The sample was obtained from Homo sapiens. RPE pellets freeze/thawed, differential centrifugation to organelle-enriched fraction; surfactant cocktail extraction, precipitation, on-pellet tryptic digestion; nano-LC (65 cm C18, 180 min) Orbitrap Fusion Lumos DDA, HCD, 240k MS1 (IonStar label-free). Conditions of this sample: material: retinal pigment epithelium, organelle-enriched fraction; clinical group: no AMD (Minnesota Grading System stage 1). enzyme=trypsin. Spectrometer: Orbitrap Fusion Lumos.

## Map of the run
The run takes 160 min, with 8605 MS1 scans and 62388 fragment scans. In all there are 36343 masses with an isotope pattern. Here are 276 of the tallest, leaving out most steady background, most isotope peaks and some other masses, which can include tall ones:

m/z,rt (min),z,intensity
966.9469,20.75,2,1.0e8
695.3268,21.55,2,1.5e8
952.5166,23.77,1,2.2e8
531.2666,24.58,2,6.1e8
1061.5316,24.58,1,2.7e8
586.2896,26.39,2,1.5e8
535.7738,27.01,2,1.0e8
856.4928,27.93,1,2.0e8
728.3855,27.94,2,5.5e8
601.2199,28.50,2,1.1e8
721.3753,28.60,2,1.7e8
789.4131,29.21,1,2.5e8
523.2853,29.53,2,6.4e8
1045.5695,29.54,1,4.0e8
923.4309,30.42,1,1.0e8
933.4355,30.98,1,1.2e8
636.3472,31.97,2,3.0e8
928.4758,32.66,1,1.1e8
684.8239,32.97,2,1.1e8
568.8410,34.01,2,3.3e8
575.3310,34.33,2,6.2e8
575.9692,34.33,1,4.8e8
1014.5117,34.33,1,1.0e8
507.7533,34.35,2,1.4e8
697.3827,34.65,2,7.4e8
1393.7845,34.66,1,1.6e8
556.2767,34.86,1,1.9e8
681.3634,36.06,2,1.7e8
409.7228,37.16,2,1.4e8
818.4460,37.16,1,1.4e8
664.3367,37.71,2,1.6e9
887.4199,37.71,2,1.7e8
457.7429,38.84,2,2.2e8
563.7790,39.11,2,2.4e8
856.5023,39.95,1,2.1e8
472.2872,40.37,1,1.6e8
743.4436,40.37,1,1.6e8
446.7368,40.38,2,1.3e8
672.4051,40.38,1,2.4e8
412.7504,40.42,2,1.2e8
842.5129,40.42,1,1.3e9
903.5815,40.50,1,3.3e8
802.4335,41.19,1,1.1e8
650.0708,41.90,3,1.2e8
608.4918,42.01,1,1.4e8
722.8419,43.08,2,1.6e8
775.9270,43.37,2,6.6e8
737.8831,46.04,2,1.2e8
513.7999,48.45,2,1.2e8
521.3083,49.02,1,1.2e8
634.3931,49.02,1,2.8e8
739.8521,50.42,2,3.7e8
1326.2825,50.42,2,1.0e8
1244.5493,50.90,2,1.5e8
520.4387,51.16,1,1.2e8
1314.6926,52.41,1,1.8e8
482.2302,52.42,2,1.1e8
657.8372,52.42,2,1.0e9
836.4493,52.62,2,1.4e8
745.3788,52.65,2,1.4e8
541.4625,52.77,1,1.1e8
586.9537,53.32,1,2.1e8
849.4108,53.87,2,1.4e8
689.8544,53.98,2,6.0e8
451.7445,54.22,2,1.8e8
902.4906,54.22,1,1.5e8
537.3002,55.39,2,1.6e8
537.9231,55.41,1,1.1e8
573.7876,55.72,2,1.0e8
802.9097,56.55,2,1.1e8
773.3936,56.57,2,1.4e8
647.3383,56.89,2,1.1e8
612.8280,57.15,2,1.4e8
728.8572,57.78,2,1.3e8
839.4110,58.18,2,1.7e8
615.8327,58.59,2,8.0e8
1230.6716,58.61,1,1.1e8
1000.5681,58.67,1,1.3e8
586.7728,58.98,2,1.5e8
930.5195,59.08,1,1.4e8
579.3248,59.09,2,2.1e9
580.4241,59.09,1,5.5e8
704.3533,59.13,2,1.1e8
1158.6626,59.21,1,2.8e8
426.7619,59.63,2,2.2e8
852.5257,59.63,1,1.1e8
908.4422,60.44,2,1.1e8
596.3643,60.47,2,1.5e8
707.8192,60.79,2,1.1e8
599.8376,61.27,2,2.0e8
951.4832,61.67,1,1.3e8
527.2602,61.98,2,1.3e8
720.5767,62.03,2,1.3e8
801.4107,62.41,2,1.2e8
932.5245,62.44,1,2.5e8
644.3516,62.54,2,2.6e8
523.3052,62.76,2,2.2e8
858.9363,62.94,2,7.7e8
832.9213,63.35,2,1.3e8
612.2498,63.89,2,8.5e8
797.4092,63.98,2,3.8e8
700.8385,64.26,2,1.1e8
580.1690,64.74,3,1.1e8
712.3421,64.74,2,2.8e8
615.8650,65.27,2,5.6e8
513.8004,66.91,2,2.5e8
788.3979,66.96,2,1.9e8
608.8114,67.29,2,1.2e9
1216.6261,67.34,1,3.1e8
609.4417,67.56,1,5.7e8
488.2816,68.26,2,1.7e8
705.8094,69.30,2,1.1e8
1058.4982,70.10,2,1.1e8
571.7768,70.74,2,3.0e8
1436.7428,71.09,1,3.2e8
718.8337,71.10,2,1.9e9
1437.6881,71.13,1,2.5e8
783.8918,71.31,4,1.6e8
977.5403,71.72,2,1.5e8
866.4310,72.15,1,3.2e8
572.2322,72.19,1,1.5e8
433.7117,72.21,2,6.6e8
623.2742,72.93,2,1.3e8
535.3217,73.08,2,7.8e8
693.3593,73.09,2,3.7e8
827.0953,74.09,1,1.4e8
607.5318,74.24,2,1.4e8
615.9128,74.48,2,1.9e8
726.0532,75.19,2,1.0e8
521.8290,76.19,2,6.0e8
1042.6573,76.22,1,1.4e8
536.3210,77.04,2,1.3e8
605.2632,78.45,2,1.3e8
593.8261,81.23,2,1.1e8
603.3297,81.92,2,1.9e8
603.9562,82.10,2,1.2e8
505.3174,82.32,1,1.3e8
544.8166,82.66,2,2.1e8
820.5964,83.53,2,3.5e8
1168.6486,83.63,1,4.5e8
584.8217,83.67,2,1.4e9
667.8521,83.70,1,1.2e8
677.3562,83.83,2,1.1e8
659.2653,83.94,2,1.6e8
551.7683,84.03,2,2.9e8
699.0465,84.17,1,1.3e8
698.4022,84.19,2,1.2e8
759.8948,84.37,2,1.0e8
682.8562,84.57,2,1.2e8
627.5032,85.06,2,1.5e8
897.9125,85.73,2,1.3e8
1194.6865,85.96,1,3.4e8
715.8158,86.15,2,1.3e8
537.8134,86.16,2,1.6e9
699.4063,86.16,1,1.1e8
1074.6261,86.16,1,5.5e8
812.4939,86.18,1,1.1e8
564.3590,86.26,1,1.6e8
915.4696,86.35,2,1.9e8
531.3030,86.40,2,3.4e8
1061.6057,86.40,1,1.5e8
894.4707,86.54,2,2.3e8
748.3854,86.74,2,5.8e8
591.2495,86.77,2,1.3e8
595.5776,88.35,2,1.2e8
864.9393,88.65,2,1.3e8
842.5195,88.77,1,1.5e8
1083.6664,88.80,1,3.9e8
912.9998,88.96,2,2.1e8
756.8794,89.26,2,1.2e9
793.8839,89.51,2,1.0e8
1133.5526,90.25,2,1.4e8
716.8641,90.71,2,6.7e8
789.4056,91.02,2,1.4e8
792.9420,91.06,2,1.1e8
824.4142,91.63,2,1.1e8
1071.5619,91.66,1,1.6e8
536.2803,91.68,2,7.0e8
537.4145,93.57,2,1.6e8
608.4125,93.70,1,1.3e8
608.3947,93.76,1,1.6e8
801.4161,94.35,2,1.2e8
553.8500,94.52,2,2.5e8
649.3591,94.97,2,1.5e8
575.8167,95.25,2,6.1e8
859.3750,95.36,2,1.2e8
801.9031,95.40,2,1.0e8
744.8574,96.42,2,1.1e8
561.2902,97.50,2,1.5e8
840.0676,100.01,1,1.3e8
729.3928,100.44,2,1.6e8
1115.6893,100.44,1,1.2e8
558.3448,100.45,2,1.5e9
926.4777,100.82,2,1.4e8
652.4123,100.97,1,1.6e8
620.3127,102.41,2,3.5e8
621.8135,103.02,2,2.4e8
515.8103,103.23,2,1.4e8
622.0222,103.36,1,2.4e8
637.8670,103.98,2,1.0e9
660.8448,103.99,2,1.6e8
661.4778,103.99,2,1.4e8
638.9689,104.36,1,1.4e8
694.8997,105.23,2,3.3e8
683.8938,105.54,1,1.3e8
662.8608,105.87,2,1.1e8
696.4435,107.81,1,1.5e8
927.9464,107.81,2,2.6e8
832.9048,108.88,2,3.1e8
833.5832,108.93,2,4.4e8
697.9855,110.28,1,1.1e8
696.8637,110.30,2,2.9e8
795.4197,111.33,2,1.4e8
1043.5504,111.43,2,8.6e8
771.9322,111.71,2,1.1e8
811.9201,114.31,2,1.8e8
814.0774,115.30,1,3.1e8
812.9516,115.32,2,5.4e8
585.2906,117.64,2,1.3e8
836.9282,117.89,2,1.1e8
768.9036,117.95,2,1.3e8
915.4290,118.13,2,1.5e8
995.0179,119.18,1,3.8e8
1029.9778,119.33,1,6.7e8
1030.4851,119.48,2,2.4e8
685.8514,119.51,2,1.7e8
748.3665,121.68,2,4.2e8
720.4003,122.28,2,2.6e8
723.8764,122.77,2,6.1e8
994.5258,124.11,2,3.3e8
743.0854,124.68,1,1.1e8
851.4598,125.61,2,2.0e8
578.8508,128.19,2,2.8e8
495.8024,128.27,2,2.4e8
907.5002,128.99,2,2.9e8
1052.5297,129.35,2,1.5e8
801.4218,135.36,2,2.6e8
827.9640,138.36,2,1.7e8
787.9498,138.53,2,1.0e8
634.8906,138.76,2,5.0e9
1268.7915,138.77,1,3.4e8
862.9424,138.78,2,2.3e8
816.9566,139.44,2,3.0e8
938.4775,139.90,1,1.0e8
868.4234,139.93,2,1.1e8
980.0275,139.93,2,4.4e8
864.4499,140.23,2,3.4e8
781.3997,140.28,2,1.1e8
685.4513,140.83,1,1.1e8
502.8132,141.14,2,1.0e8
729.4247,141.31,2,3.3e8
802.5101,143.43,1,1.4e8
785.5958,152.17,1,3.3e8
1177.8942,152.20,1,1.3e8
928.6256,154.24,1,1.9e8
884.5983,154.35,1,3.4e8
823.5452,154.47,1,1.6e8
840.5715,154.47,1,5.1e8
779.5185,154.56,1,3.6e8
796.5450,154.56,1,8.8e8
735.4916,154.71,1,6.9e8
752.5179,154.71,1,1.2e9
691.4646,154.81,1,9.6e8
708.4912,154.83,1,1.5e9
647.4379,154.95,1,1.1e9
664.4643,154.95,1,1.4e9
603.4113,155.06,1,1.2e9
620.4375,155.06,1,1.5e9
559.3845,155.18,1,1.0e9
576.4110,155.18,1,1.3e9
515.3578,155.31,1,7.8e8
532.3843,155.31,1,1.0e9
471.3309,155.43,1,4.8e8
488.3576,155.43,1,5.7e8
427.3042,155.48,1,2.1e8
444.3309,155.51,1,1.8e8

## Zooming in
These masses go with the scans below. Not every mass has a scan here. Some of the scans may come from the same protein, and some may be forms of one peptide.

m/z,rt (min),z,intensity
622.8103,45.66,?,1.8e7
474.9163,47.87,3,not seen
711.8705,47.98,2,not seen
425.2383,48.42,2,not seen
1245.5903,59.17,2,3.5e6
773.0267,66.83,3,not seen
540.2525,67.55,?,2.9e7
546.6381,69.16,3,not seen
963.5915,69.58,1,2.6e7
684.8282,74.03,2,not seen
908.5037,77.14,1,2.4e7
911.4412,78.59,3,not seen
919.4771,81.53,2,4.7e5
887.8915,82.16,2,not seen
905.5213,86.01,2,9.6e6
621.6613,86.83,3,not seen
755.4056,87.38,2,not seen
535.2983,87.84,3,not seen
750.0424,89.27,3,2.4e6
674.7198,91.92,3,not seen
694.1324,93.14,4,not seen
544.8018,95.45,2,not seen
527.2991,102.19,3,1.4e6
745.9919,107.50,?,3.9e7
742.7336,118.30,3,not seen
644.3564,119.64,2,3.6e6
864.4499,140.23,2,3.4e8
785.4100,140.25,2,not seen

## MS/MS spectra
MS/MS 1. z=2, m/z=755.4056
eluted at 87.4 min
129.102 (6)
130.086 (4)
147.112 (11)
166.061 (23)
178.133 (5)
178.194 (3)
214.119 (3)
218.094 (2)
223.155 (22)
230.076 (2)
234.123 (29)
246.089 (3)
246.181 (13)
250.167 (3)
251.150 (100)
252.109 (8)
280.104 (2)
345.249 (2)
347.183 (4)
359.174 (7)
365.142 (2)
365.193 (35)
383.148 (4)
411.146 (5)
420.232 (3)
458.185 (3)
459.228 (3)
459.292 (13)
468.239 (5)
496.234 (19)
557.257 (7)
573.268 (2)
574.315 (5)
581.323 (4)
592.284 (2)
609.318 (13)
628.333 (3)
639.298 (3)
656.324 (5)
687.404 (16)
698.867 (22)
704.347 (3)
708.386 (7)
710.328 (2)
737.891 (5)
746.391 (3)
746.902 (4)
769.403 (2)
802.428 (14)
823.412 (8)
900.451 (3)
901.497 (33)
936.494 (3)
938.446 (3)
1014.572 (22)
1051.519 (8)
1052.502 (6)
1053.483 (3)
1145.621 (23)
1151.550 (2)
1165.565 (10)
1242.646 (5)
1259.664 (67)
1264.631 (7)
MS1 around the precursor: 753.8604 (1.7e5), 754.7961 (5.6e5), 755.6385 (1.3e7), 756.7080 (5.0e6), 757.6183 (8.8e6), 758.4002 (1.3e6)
Candidate: LHNMIVDLDNVVK (confidence 99%)
Ion assignments: y1-H2O 129.102, y1-NH3 130.086, y1 147.112, NV internal 214.119, NM-CO internal 218.094, a2 223.155, DN internal 230.076, NM internal 246.089, y2 246.181, b2 251.150, HN internal 252.109, y3 345.249, b3-H2O 347.183, NMI internal 359.174, b3 365.193, HNM internal 383.148, DLDN internal 458.185, MIVD internal 459.228, y4 459.292, a4 468.239, b4 496.234, y5 574.315, a5 581.323, b5-NH3 592.284, b5 609.318, y6 687.404, y12++ 698.867, b6 708.386, parent-NH3++ 746.902, y7 802.428, b7 823.412, y8 901.497, b8 936.494, y9 1014.572, b9 1051.519, y10 1145.621, b10 1165.565, y11-NH3 1242.646, y11 1259.664, b11 1264.631

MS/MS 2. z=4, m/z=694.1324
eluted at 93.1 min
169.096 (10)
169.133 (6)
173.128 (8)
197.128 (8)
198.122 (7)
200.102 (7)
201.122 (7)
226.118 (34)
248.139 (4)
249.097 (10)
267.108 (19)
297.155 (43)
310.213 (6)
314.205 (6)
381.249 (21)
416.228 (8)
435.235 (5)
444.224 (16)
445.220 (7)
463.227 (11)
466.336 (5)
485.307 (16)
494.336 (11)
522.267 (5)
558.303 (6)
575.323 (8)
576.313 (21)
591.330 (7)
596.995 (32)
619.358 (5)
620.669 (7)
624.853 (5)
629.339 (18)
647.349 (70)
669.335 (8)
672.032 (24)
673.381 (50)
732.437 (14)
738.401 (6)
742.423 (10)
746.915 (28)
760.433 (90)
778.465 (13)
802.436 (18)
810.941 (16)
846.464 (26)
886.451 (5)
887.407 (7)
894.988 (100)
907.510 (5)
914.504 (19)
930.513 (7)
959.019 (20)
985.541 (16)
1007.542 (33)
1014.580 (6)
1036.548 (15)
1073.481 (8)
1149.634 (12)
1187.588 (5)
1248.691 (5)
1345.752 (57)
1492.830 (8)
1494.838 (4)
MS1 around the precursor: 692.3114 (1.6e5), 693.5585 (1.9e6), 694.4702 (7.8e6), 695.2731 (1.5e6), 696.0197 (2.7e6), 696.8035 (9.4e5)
Candidate: EHPVLALPGAPAQFPVLEEHRPLQK (confidence 99%)
Ion assignments: AP internal 169.096, PV-CO internal 169.133, PV internal 197.128, AQ internal 200.102, PGA internal 226.118, b2-H2O 249.097, b2 267.108, PAQ internal 297.155, PVL internal 310.213, PVLA internal 381.249, a4 435.235, PAQF internal 444.224, b4-H2O 445.220, b4 463.227, y4 485.307, PVLAL internal 494.336, PGAPAQ internal 522.267, b5-H2O 558.303, y9++ 575.323, b5 576.313, y15+++ 596.995, a6 619.358, y16+++ 620.669, y10++ 624.853, b6-H2O 629.339, b6 647.349, y18+++ 672.032, y11++ 673.381, a7 732.437, y12-NH3++ 738.401, b7-H2O 742.423, y12++ 746.915, b7 760.433, y6 778.465, y13-NH3++ 802.436, y13++ 810.941, y14++ 846.464, y15++ 894.988, y7 907.510, b9 914.504, y16++ 930.513, y17++ 959.019, b10 985.541, y18++ 1007.542, y8 1036.548, y9 1149.634, y10 1248.691, y11 1345.752, y12 1492.830

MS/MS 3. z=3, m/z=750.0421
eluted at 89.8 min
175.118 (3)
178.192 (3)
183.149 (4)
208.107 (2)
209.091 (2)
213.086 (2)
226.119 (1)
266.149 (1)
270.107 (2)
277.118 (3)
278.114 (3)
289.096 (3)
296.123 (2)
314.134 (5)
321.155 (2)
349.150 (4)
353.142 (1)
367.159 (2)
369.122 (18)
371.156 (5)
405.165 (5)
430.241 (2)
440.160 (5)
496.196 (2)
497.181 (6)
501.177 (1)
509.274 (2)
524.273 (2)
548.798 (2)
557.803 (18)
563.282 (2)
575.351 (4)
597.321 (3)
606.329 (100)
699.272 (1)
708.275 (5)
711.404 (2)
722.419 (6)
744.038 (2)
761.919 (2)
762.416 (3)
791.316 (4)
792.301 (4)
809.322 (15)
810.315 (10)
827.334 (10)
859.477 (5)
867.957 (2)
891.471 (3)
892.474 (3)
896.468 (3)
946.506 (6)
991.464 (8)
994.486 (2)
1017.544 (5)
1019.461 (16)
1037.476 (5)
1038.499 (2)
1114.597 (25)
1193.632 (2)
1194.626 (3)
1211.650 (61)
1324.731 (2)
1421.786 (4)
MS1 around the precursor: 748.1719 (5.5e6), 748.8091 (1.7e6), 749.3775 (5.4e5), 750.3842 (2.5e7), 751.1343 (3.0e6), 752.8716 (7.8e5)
Candidate: QPC(+57.02)AGPDTPIPPASHFSLSLR (confidence 99%)
Ion assignments: y1 175.118, b2-H2O 208.107, b2-NH3 209.091, PD internal 213.086, b2 226.119, PPA internal 266.149, GPD internal 270.107, C(+57.02)AG internal 289.096, PDT-H2O internal 296.123, PDT internal 314.134, b3-NH3 369.122, GPDT internal 371.156, y7++ 430.241, b4-NH3 440.160, b5-H2O 496.196, b5-NH3 497.181, y9++ 509.274, PDTPI internal 524.273, y10-H2O++ 548.798, y10++ 557.803, y5 575.351, y11-H2O++ 597.321, y11++ 606.329, b7-H2O 708.275, y13++ 711.404, y6 722.419, parent-H2O+++ 744.038, y14++ 761.919, y14++ M+1 762.416, b8-H2O 809.322, b8 827.334, y7 859.477, y16++ 867.957, y17++ 896.468, y8 946.506, y9 1017.544, b10-H2O 1019.461, b10 1037.476, y10 1114.597, y11-H2O 1193.632, y11-NH3 1194.626, y11 1211.650, y12 1324.731, y13 1421.786

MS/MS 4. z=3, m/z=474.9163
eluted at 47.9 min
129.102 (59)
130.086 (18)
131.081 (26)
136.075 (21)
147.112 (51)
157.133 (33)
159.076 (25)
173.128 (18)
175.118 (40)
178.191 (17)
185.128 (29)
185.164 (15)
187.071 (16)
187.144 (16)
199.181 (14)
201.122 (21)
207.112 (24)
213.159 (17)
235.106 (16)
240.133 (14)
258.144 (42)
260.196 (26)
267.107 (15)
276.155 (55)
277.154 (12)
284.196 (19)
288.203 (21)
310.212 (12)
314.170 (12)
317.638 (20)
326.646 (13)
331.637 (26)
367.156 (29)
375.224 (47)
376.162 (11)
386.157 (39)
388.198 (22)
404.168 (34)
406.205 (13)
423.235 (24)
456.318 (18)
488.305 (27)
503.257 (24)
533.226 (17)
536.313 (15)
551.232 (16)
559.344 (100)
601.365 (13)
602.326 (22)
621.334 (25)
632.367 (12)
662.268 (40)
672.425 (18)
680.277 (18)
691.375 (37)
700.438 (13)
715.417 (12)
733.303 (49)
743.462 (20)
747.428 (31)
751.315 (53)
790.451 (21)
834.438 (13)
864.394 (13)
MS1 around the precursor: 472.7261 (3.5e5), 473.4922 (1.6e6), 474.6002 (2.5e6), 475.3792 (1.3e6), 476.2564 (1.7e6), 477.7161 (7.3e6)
Candidate: EHHFEAIALVEK (confidence 99%)
Ion assignments: y1-H2O 129.102, y1-NH3 130.086, y1 147.112, AI-CO internal 157.133, AI internal 185.128, LV-CO internal 185.164, LV internal 213.159, y2-H2O 258.144, b2 267.107, y2 276.155, ALV internal 284.196, EAI internal 314.170, b5-H2O++ 331.637, b6-H2O++ 367.156, y3 375.224, b6++ 376.162, b3-H2O 386.157, b3 404.168, y4 488.305, b4-H2O 533.226, b4 551.232, y5 559.344, b5-H2O 662.268, y6 672.425, b5 680.277, b6-H2O 733.303, y7 743.462, b6 751.315, b7 864.394

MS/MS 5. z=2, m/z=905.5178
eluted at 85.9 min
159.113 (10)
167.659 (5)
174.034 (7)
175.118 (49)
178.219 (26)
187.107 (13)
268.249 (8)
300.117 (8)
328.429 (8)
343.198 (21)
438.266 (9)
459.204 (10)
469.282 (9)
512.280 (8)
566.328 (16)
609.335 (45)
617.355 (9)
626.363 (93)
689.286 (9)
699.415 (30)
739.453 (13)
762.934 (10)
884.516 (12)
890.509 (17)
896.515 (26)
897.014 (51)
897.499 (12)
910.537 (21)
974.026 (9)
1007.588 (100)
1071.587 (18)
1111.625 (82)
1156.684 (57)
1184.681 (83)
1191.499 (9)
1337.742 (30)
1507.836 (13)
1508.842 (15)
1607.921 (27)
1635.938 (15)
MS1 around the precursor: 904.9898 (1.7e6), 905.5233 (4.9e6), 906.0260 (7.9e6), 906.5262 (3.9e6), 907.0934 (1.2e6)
Candidate: SVVGISRPFQIPPGSLR (confidence 90%)
Ion assignments: a2 159.113, y1 175.118, b2 187.107, b4 343.198, b5-H2O 438.266, y5-NH3 512.280, y6-NH3 609.335, y6 626.363, b7 699.415, y7 739.453, y14++ 762.934, parent-H2O++ 896.515, parent-NH3++ 897.014, b10 1071.587, y10 1111.625, a11 1156.684, b11 1184.681, y12-NH3 1337.742, y14-NH3 1507.836, y14-NH3 M+1 1508.842, a16 1607.921, b16 1635.938

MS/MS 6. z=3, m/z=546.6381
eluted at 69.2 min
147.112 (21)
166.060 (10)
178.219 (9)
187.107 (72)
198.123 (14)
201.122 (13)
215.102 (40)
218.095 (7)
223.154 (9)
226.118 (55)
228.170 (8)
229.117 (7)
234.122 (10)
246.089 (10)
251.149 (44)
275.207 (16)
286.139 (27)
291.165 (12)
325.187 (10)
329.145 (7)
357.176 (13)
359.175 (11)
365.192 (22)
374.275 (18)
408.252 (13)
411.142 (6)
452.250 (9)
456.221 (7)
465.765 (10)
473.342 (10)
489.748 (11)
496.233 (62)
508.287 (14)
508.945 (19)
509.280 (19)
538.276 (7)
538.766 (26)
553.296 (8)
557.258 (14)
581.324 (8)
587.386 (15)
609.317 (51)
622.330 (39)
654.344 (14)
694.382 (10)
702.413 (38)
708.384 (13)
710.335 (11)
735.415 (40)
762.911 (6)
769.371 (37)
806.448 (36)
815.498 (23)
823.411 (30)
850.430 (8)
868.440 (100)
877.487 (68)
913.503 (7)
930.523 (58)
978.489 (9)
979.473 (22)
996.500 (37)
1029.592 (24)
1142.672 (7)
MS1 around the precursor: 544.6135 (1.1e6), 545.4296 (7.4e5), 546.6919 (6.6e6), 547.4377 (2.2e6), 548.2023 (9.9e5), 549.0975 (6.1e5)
Relative to scan 1, this peptide measures about 128.10 Da heavier. The peaks in common include scan 1's b2, b3, b4, b5, b6, b7 and y1. Shifted by that mass: scan 1's y2 to 374.275 (y3 here), y3 to 473.342 (y4 here), y4 to 587.386 (y5 here), y5 to 702.413 (y6 here), y6 to 815.498 (y7 here).
Candidate: LHNMIVDLDNVVKK (confidence 99%)
Ion assignments: y1 147.112, a2 223.154, b2 251.149, y2 275.207, DNV internal 329.145, NMI internal 359.175, b3 365.192, y3 374.275, y7++ 408.252, y8++ 465.765, y4 473.342, b4 496.233, y13+++ 508.945, y13+++ M+1 509.280, a5 581.324, y5 587.386, b5 609.317, y12++ 694.382, y6 702.413, b6 708.384, y13++ 762.911, y7 815.498, b7 823.411, y8-NH3 913.503, y8 930.523, y9 1029.592, y10 1142.672

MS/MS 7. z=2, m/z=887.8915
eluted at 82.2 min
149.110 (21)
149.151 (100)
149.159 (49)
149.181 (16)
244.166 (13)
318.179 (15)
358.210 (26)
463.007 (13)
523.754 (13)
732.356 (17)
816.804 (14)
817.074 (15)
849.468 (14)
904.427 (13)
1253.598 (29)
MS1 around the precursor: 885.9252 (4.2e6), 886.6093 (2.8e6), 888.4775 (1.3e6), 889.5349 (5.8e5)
Candidate: EDGGYTFTATPEDFPK (confidence 90%)
Ion assignments: y2 244.166, y6 732.356, y8 904.427, y11 1253.598

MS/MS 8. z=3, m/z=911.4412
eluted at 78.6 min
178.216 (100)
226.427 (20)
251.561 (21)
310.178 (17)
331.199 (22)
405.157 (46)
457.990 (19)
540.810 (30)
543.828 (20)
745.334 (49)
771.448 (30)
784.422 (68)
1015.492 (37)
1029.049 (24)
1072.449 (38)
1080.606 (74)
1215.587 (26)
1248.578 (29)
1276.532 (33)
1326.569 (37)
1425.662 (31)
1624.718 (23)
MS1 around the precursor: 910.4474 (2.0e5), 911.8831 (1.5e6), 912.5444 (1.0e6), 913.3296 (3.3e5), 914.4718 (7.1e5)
Candidate: C(+57.02)PFPSRPDN(+0.98)GFVNYPAKPTLYYK (confidence 40%)
Ion assignments: y2 310.178, b3 405.157, y9++ 540.810, b6 745.334, y6 784.422, b9 1072.449, y9 1080.606, b11 1276.532

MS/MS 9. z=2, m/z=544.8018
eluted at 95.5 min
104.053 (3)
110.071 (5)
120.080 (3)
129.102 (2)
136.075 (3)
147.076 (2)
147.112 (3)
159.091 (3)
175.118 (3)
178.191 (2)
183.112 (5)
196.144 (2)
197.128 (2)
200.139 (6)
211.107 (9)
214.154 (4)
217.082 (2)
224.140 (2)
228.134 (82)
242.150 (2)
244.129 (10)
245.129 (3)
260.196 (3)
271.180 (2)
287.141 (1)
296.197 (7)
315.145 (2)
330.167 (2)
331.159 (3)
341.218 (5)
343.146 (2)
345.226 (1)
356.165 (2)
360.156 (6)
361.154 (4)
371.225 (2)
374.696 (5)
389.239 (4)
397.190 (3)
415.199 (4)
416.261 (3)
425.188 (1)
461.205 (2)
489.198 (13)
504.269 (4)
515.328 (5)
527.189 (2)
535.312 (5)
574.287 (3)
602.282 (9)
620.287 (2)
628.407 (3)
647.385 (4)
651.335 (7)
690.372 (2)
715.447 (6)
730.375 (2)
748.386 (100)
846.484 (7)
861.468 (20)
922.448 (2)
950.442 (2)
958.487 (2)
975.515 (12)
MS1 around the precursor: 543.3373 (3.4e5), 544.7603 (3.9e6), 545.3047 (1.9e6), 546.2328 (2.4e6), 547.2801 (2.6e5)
Candidate: INIPFDELK (confidence 99%)
Ion assignments: imm(F) 120.080, y1-H2O 129.102, y1 147.112, a2 200.139, b2-NH3 211.107, b2 228.134, PF internal 245.129, y2 260.196, b3 341.218, PFD internal 360.156, y3-H2O 371.225, y6++ 374.696, y3 389.239, PFDE internal 489.198, y4 504.269, PFDEL internal 602.282, y5 651.335, y6-H2O 730.375, y6 748.386, y7 861.468, y8-NH3 958.487, y8 975.515

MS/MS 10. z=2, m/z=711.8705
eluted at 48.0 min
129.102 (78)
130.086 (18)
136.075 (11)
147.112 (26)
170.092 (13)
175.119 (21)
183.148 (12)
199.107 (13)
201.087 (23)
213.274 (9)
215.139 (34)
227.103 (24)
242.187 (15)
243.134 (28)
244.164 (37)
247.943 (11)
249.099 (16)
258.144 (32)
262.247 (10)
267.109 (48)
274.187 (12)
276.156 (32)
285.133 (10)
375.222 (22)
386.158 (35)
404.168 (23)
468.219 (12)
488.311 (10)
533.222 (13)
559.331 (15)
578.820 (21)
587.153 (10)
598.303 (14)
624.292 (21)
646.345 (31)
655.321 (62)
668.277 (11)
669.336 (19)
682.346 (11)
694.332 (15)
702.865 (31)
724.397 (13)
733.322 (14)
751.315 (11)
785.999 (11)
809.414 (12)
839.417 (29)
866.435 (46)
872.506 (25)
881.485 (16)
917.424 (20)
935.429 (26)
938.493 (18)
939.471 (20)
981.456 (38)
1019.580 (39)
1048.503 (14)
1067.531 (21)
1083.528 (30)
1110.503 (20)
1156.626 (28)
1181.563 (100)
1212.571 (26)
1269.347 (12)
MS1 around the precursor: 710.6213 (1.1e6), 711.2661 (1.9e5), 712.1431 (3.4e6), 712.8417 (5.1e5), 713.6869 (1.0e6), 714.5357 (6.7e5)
Same neutral mass as scan 4, at another charge and at about the same time. The peaks in common include that scan's b2, b3, b6, y1, y2, y3 and y4.
Candidate: EHHFEAIALVEK (confidence 99%)
Ion assignments: y1-H2O 129.102, y1-NH3 130.086, y1 147.112, b2-H2O 249.099, y2-H2O 258.144, b2 267.109, y2 276.156, y3 375.222, b3-H2O 386.158, b3 404.168, b8++ 468.219, y4 488.311, b4-H2O 533.222, y10++ 578.820, parent-H2O++ 702.865, b6 751.315, y8 872.506, b8-H2O 917.424, b8 935.429, y9 1019.580, b9 1048.503, y10 1156.626
Likely co-fragmented peptide: ELAEDGYSGVEVR (2+, m/z 712.34): y1 175.119, b2 243.134, y2 274.187, y7 809.414, y8 866.435, y9 981.456, y10 1110.503

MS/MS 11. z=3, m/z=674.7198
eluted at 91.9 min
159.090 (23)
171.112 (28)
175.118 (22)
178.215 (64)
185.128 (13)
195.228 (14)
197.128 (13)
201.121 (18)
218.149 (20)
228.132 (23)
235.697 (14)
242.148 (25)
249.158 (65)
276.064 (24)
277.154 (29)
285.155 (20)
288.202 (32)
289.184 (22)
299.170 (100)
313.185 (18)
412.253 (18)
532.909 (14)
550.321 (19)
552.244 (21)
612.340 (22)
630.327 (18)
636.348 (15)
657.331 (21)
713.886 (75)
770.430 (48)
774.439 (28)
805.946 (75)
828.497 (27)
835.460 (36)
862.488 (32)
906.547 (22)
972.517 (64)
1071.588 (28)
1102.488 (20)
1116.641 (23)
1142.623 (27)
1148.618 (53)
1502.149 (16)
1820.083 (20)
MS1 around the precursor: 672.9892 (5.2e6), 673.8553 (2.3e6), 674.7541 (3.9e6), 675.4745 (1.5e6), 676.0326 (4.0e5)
Candidate: AVQLAIGVQAVHYNGVLAAK (confidence 99%)
Ion assignments: b2 171.112, LA internal 185.128, y2-NH3 201.121, y2 218.149, VQ internal 228.132, QL internal 242.148, GVQ internal 285.155, y3 289.184, b3 299.170, QLA internal 313.185, b4 412.253, y14++ 713.886, y15++ 770.430, y16++ 805.946, y8 835.460, y17++ 862.488, y9 972.517, y10 1071.588, y11 1142.623

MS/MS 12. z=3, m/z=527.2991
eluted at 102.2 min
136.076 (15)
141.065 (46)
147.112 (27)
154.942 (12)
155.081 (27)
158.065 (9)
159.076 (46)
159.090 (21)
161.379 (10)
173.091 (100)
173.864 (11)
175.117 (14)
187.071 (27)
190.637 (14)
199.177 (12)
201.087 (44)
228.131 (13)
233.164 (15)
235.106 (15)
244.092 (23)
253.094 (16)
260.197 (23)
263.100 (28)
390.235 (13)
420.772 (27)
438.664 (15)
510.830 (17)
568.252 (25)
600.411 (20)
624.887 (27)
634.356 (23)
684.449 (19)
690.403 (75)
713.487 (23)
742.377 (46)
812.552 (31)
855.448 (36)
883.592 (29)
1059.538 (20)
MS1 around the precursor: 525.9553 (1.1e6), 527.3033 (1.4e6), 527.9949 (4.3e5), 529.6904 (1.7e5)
Candidate: AEMLDHAVLLQVIK (confidence 99%)
Ion assignments: y1 147.112, a2 173.091, b2 201.087, QV internal 228.131, DH internal 253.094, y2 260.197, y9++ 510.830, y5 600.411, y11++ 624.887, y12++ 690.403, y6 713.487, y7 812.552, y8 883.592

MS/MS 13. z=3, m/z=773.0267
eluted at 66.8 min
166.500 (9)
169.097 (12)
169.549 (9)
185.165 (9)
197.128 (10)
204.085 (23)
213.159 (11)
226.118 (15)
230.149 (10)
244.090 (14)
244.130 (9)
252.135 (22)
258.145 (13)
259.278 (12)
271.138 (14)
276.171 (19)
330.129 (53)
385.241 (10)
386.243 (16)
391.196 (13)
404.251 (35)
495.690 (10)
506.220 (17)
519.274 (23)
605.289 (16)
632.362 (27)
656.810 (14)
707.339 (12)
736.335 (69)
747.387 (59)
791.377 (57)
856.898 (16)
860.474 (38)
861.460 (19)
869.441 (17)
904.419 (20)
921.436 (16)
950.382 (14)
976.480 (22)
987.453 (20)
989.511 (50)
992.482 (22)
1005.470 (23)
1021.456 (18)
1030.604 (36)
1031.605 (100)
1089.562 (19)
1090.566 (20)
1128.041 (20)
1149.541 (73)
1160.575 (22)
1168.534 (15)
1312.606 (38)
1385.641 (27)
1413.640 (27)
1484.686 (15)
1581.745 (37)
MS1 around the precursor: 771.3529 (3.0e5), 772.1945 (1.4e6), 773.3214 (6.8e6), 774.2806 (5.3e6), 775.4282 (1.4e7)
Candidate: FKDDVMPATYC(+57.02)EIDLDKEK (confidence 99%)
Ion assignments: PA internal 169.097, KD internal 244.130, y2-H2O 258.145, b2 276.171, DDV internal 330.129, y3-H2O 386.243, b3 391.196, y3 404.251, b4 506.220, y4 519.274, b5 605.289, y5 632.362, y10++ 656.810, y11++ 707.339, b6 736.335, y6 747.387, y13++ 791.377, y14++ 856.898, y7 860.474, b8 904.419, b9-H2O 987.453, y8 989.511, b9 1005.470, b17++ 1021.456, y9 1149.541, b10 1168.534, y10 1312.606, y11 1413.640, y12 1484.686, y13 1581.745

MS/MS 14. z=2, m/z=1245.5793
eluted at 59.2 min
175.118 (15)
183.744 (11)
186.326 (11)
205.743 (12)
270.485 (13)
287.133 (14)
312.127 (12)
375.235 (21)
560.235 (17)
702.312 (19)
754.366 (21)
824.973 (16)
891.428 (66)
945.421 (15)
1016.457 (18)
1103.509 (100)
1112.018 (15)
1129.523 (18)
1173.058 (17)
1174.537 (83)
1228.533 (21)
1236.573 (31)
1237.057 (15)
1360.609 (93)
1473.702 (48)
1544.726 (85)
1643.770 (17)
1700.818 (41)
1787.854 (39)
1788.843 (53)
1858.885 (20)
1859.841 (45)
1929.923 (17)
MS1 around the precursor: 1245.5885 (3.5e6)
Candidate: unknown

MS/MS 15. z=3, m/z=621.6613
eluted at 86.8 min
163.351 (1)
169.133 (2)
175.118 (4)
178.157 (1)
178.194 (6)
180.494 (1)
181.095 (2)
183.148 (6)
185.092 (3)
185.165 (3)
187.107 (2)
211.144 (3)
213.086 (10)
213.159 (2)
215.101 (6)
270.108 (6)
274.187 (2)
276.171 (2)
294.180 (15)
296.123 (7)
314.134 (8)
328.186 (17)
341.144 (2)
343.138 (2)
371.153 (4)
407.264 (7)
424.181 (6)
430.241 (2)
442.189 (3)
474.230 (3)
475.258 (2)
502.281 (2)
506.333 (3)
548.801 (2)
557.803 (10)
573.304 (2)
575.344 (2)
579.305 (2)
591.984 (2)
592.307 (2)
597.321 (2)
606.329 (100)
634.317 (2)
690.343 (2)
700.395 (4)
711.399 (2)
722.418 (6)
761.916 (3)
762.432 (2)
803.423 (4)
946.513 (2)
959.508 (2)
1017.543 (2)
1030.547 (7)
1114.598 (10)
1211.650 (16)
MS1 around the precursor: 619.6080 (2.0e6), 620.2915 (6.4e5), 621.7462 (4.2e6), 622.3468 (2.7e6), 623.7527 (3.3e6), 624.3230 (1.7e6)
Relative to scan 3, the neutral mass is about 385.14 Da lighter. The peaks in common include scan 3's y8, y9, y10, y10++, y11, y11++, y13++ and y14++. Shifted by that mass: scan 3's b8 to 442.189 (b5 here).
Candidate: AGPDTPIPPASHFSLSLR (confidence 99%)
Ion assignments: y1 175.118, PI-CO internal 183.148, PD-CO internal 185.092, PI internal 211.144, PD internal 213.086, GPD internal 270.108, PDT-H2O internal 296.123, PDT internal 314.134, b4 341.144, GPDT internal 371.153, b5-H2O 424.181, y7++ 430.241, b5 442.189, y10-H2O++ 548.801, y10++ 557.803, y5 575.344, y11-H2O++ 597.321, y11++ 606.329, b7-H2O 634.317, y13++ 711.399, y6 722.418, y14++ 761.916, y8 946.513, y9 1017.543, y10 1114.598, y11 1211.650

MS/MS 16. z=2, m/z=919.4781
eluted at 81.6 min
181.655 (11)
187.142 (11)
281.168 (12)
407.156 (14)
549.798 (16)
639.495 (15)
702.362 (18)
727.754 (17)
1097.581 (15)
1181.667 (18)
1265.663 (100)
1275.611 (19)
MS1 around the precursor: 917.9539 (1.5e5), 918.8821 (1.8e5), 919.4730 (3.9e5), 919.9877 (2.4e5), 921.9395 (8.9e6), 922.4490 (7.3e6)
Candidate: GDTLSVPAPAVQPEESLK (confidence 60%)
Ion assignments: y6 702.362, y10 1097.581, y12 1265.663

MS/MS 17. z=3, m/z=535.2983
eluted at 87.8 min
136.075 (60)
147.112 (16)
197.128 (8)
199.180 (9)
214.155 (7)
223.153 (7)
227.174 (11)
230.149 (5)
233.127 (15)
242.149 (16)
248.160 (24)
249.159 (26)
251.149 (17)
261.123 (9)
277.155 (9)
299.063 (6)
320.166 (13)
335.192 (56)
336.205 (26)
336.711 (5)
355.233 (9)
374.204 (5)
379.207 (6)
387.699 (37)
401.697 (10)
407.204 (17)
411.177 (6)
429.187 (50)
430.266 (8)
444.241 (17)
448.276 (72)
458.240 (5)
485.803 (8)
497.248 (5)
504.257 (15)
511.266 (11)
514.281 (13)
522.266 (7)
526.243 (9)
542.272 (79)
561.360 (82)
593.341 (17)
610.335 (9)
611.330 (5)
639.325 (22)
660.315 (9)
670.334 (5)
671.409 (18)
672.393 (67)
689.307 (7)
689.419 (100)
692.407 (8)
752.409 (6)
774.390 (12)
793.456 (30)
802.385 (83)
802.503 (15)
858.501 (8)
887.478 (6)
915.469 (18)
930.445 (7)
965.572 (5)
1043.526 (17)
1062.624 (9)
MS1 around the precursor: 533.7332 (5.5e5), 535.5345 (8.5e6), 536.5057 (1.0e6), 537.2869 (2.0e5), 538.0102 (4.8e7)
Candidate: YQHLPYIQILSTK (confidence 99%)
Ion assignments: imm(Y) 136.075, y1 147.112, IL-CO internal 199.180, IQ-CO internal 214.155, HL-CO internal 223.153, IL internal 227.174, y2-H2O 230.149, PY-CO internal 233.127, IQ internal 242.149, y2 248.160, YI-CO internal 249.159, HL internal 251.149, PY internal 261.123, YI internal 277.155, b5++ 320.166, y3 335.192, y6-H2O++ 336.205, IQI internal 355.233, LPY internal 374.204, QHL internal 379.207, b6++ 401.697, b3-H2O 411.177, b3 429.187, y4-H2O 430.266, y4 448.276, b7++ 458.240, HLPY internal 511.266, b8++ 522.266, b4 542.272, y5 561.360, a5 611.330, b5 639.325, y6-H2O 671.409, y6-NH3 672.393, y6 689.419, a6 774.390, b6 802.385, y7 802.503, a7 887.478, b7 915.469, y8 965.572, b8 1043.526, y9 1062.624

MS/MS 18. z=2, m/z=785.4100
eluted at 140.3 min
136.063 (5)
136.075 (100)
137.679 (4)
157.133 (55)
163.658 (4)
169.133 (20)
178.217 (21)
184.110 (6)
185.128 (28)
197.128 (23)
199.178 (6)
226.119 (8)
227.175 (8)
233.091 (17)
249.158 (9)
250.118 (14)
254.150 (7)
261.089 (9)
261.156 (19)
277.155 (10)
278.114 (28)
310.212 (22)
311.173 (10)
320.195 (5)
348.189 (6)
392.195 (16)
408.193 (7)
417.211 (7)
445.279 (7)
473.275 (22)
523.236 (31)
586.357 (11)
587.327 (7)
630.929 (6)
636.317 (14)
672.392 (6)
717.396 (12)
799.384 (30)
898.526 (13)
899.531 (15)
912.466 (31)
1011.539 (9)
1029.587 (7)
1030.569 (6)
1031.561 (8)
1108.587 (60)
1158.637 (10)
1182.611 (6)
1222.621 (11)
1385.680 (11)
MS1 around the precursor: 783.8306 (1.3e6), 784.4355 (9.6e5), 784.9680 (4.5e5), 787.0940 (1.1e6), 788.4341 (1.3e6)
Candidate: AIYNPVIYIMMNK (confidence 99%)
Ion assignments: imm(Y) 136.075, a2 157.133, PV-CO internal 169.133, b2 185.128, PV internal 197.128, IY-CO internal 249.158, YN-CO internal 250.118, y2 261.156, IY internal 277.155, YN internal 278.114, PVI internal 310.212, a3 320.195, b3 348.189, y3 392.195, YIM internal 408.193, PVIY internal 473.275, y4 523.236, PVIYI internal 586.357, y5 636.317, PVIYIM internal 717.396, y6 799.384, y7 912.466, y8 1011.539, b9-H2O 1029.587, b9-NH3 1030.569, y9 1108.587, y10 1222.621, y11 1385.680

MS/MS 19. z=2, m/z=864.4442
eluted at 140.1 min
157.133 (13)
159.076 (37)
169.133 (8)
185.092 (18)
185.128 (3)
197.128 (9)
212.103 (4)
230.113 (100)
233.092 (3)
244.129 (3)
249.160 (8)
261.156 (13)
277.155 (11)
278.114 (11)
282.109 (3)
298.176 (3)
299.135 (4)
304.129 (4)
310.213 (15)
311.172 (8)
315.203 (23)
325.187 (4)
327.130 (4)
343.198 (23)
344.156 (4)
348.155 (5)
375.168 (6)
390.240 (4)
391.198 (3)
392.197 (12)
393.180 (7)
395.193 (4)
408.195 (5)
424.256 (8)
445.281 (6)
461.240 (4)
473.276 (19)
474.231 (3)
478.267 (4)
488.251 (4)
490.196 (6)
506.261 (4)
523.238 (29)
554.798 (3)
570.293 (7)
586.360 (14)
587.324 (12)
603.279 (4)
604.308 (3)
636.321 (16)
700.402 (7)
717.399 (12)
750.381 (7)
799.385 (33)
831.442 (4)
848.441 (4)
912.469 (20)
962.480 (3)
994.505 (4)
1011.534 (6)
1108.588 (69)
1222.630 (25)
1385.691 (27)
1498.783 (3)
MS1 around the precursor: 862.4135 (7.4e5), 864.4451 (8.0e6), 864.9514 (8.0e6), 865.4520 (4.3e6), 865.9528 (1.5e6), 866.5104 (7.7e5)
Relative to scan 18, the neutral mass is about 158.07 Da heavier. The peaks in common include scan 18's y4, y5, y6, y7, y8, y9, y10 and y11. Moved by the same mass: scan 18's b2 to 343.198 (b4 here), b3 to 506.261 (b5 here).
Candidate: SAAIYNPVIYIMMNK (confidence 99%)
Ion assignments: AI-CO internal 157.133, b2 159.076, PV-CO internal 169.133, AI internal 185.128, PV internal 197.128, b3-H2O 212.103, b3 230.113, y2-NH3 244.129, IY-CO internal 249.160, y2 261.156, IY internal 277.155, YN internal 278.114, PVI internal 310.213, NPV internal 311.172, a4 315.203, b4-H2O 325.187, b4 343.198, y3-NH3 375.168, IYI internal 390.240, IYN internal 391.198, y3 392.197, YIM internal 408.195, NPVI internal 424.256, PVIY internal 473.276, YNPV internal 474.231, a5 478.267, b5-H2O 488.251, b5 506.261, y4 523.238, y9++ 554.798, PVIYI internal 586.360, b6-NH3 603.279, y5 636.321, PVIYIM internal 717.399, y6 799.385, y7 912.469, y8-NH3 994.505, y8 1011.534, y9 1108.588, y10 1222.630, y11 1385.691, y12 1498.783

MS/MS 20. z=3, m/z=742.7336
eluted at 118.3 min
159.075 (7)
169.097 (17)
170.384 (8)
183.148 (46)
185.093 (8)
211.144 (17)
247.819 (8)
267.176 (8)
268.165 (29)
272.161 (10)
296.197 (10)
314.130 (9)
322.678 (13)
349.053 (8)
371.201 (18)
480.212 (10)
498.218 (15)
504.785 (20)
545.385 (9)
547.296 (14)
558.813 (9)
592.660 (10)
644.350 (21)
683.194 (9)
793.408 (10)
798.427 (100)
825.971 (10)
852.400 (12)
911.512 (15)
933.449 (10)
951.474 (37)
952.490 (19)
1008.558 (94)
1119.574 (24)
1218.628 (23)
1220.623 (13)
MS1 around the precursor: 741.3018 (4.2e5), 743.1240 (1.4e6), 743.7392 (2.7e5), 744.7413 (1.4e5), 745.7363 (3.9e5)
Candidate: ASPSPTDPVVPAVPIGPPPAGFR (confidence 90%)
Ion assignments: b2 159.075, PA internal 169.097, PI-CO internal 183.148, SP internal 185.093, PI internal 211.144, VPA internal 268.165, PVV internal 296.197, y6++ 322.678, y7++ 371.201, PSPTD internal 498.218, y10++ 504.785, y5 547.296, y6 644.350, y8 798.427, b9 852.400, y9 911.512, b10-H2O 933.449, b10 951.474, y10 1008.558, b12 1119.574, b13 1218.628

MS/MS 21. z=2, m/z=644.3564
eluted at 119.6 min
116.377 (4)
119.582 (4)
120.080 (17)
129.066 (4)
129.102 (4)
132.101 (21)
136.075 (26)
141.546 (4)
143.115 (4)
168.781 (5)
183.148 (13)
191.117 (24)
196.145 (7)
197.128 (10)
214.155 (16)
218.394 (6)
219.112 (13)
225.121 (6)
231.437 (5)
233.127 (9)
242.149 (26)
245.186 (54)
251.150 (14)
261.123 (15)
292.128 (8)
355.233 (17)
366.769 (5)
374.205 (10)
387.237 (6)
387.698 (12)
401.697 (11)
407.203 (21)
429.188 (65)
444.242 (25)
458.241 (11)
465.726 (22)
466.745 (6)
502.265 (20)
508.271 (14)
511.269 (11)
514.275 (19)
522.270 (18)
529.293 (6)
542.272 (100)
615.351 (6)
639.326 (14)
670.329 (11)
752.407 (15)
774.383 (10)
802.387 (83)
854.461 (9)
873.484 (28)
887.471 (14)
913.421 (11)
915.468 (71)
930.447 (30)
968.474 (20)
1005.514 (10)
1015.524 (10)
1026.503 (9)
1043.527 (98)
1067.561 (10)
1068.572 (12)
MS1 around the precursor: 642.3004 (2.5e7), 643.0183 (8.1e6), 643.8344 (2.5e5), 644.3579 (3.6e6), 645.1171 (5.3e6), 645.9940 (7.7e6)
Against scan 17, this peptide measures about 316.17 Da lighter. Recurring here: scan 17's b4, b5, b6, b6++, b7, b7++, b8 and b8++. Moved by the same mass: scan 17's y4 to 132.101 (y1 here), y5 to 245.186 (y2 here).
Candidate: YQHLPYIQIL (confidence 99%)
Ion assignments: y1 132.101, imm(Y) 136.075, IQ-CO internal 214.155, PY-CO internal 233.127, IQ internal 242.149, y2 245.186, HL internal 251.150, PY internal 261.123, b2 292.128, y3-H2O 355.233, LPY internal 374.205, b6++ 401.697, b3 429.188, b7++ 458.241, PYIQ internal 502.265, HLPY internal 511.269, a4 514.275, b8++ 522.270, b4 542.272, PYIQI internal 615.351, b5 639.326, b6 802.387, a7 887.471, b7 915.468, b8-NH3 1026.503, b8 1043.527

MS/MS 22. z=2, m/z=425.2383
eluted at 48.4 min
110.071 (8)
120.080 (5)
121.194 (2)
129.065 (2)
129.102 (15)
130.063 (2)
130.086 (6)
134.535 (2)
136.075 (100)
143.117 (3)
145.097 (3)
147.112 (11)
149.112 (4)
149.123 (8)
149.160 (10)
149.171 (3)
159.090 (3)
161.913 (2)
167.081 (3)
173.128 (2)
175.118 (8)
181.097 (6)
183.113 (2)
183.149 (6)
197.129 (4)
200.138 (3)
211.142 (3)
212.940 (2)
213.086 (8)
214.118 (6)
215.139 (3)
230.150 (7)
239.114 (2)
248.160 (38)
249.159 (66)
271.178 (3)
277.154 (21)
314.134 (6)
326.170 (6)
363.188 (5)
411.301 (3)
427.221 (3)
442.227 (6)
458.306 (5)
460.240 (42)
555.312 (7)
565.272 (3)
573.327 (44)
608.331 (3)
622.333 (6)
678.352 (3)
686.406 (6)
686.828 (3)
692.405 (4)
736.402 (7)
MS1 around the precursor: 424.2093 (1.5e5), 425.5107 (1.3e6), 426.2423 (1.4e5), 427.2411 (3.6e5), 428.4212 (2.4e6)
Candidate: YLLPDTK (confidence 99%)
Ion assignments: y1-H2O 129.102, y1-NH3 130.086, imm(Y) 136.075, y1 147.112, LP-CO internal 183.149, LP internal 211.142, PD internal 213.086, y2-H2O 230.150, y2 248.160, a2 249.159, b2 277.154, PDT internal 314.134, LPD internal 326.170, y3 363.188, LPDT internal 427.221, y4-H2O 442.227, y4 460.240, y5-H2O 555.312, y5 573.327, y6 686.406

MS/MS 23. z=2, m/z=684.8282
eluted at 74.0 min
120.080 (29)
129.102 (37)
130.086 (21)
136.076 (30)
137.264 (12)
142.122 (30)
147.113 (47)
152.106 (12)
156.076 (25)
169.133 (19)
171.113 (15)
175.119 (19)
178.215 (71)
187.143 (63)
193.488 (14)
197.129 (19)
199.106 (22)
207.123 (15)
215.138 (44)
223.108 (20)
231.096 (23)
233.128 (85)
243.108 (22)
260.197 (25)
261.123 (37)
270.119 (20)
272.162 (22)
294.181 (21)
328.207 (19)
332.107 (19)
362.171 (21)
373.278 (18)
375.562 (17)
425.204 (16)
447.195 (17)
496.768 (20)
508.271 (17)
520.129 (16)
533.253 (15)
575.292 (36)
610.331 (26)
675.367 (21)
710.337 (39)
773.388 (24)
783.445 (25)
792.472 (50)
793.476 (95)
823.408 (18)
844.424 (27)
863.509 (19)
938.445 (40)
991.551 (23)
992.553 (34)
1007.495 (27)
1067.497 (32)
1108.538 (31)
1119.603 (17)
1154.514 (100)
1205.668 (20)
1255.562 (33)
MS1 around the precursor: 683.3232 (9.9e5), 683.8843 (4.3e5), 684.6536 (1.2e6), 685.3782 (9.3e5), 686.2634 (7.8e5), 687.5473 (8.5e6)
Candidate: LTSEDLSDDVFK (confidence 99%)
Ion assignments: imm(F) 120.080, y1-H2O 129.102, y1-NH3 130.086, y1 147.113, a2 187.143, b2-H2O 197.129, b2 215.138, y2 294.181, SED internal 332.107, DVF internal 362.171, y4 508.271, y6 710.337, y7 823.408, y8 938.445, y9 1067.497, y10 1154.514, y11 1255.562

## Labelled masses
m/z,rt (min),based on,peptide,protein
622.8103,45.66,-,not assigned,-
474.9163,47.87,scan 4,EHHFEAIALVEK,AKR7A2
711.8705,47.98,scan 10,EHHFEAIALVEK,AKR7A2
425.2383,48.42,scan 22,YLLPDTK,HSP90B1
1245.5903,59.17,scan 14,not assigned,-
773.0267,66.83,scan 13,FKDDVMPATYC(+57.02)EIDLDKEK,TM9SF3
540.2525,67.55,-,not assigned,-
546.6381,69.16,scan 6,LHNMIVDLDNVVKK,IMMT
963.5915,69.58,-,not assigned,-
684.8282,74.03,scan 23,LTSEDLSDDVFK,DMGDH
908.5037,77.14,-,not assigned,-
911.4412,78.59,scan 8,C(+57.02)PFPSRPDN(+0.98)GFVNYPAKPTLYYK (only a guess),"APOH, if the peptide is right"
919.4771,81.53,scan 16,GDTLSVPAPAVQPEESLK (uncertain),"IMMT, if the peptide is right"
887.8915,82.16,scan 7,EDGGYTFTATPEDFPK,TBL2
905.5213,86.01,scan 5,SVVGISRPFQIPPGSLR,INPP5K
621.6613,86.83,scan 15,AGPDTPIPPASHFSLSLR,INPP5K
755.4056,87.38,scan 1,LHNMIVDLDNVVK,IMMT
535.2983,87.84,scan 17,YQHLPYIQILSTK,INPP5K
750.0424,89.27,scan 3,QPC(+57.02)AGPDTPIPPASHFSLSLR,INPP5K
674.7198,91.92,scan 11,AVQLAIGVQAVHYNGVLAAK,EPB42
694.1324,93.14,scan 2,EHPVLALPGAPAQFPVLEEHRPLQK,POFUT1
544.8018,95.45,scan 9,INIPFDELK,ALG11
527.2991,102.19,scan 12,AEMLDHAVLLQVIK,SLC38A10
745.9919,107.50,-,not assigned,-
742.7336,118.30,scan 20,ASPSPTDPVVPAVPIGPPPAGFR,PC
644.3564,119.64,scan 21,YQHLPYIQIL,INPP5K
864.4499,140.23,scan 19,SAAIYNPVIYIMMNK,RHO
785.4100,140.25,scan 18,AIYNPVIYIMMNK,RHO

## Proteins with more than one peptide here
- Scans 1 and 6: 2 peptides of MICOS complex subunit MIC60 (IMMT, Q16891). These scans cover residues 331-344 of its 758 residues. Scan 16 may belong here too.
- Scans 3, 5, 15, 17 and 21: 5 peptides of Inositol polyphosphate 5-phosphatase K (INPP5K, Q9BT40). These scans cover residues 104-116, 278-298 and 421-437 of its 448 residues.
- Scans 18 and 19: 2 peptides of Rhodopsin (RHO, P08100). These scans cover residues 297-311 of its 348 residues.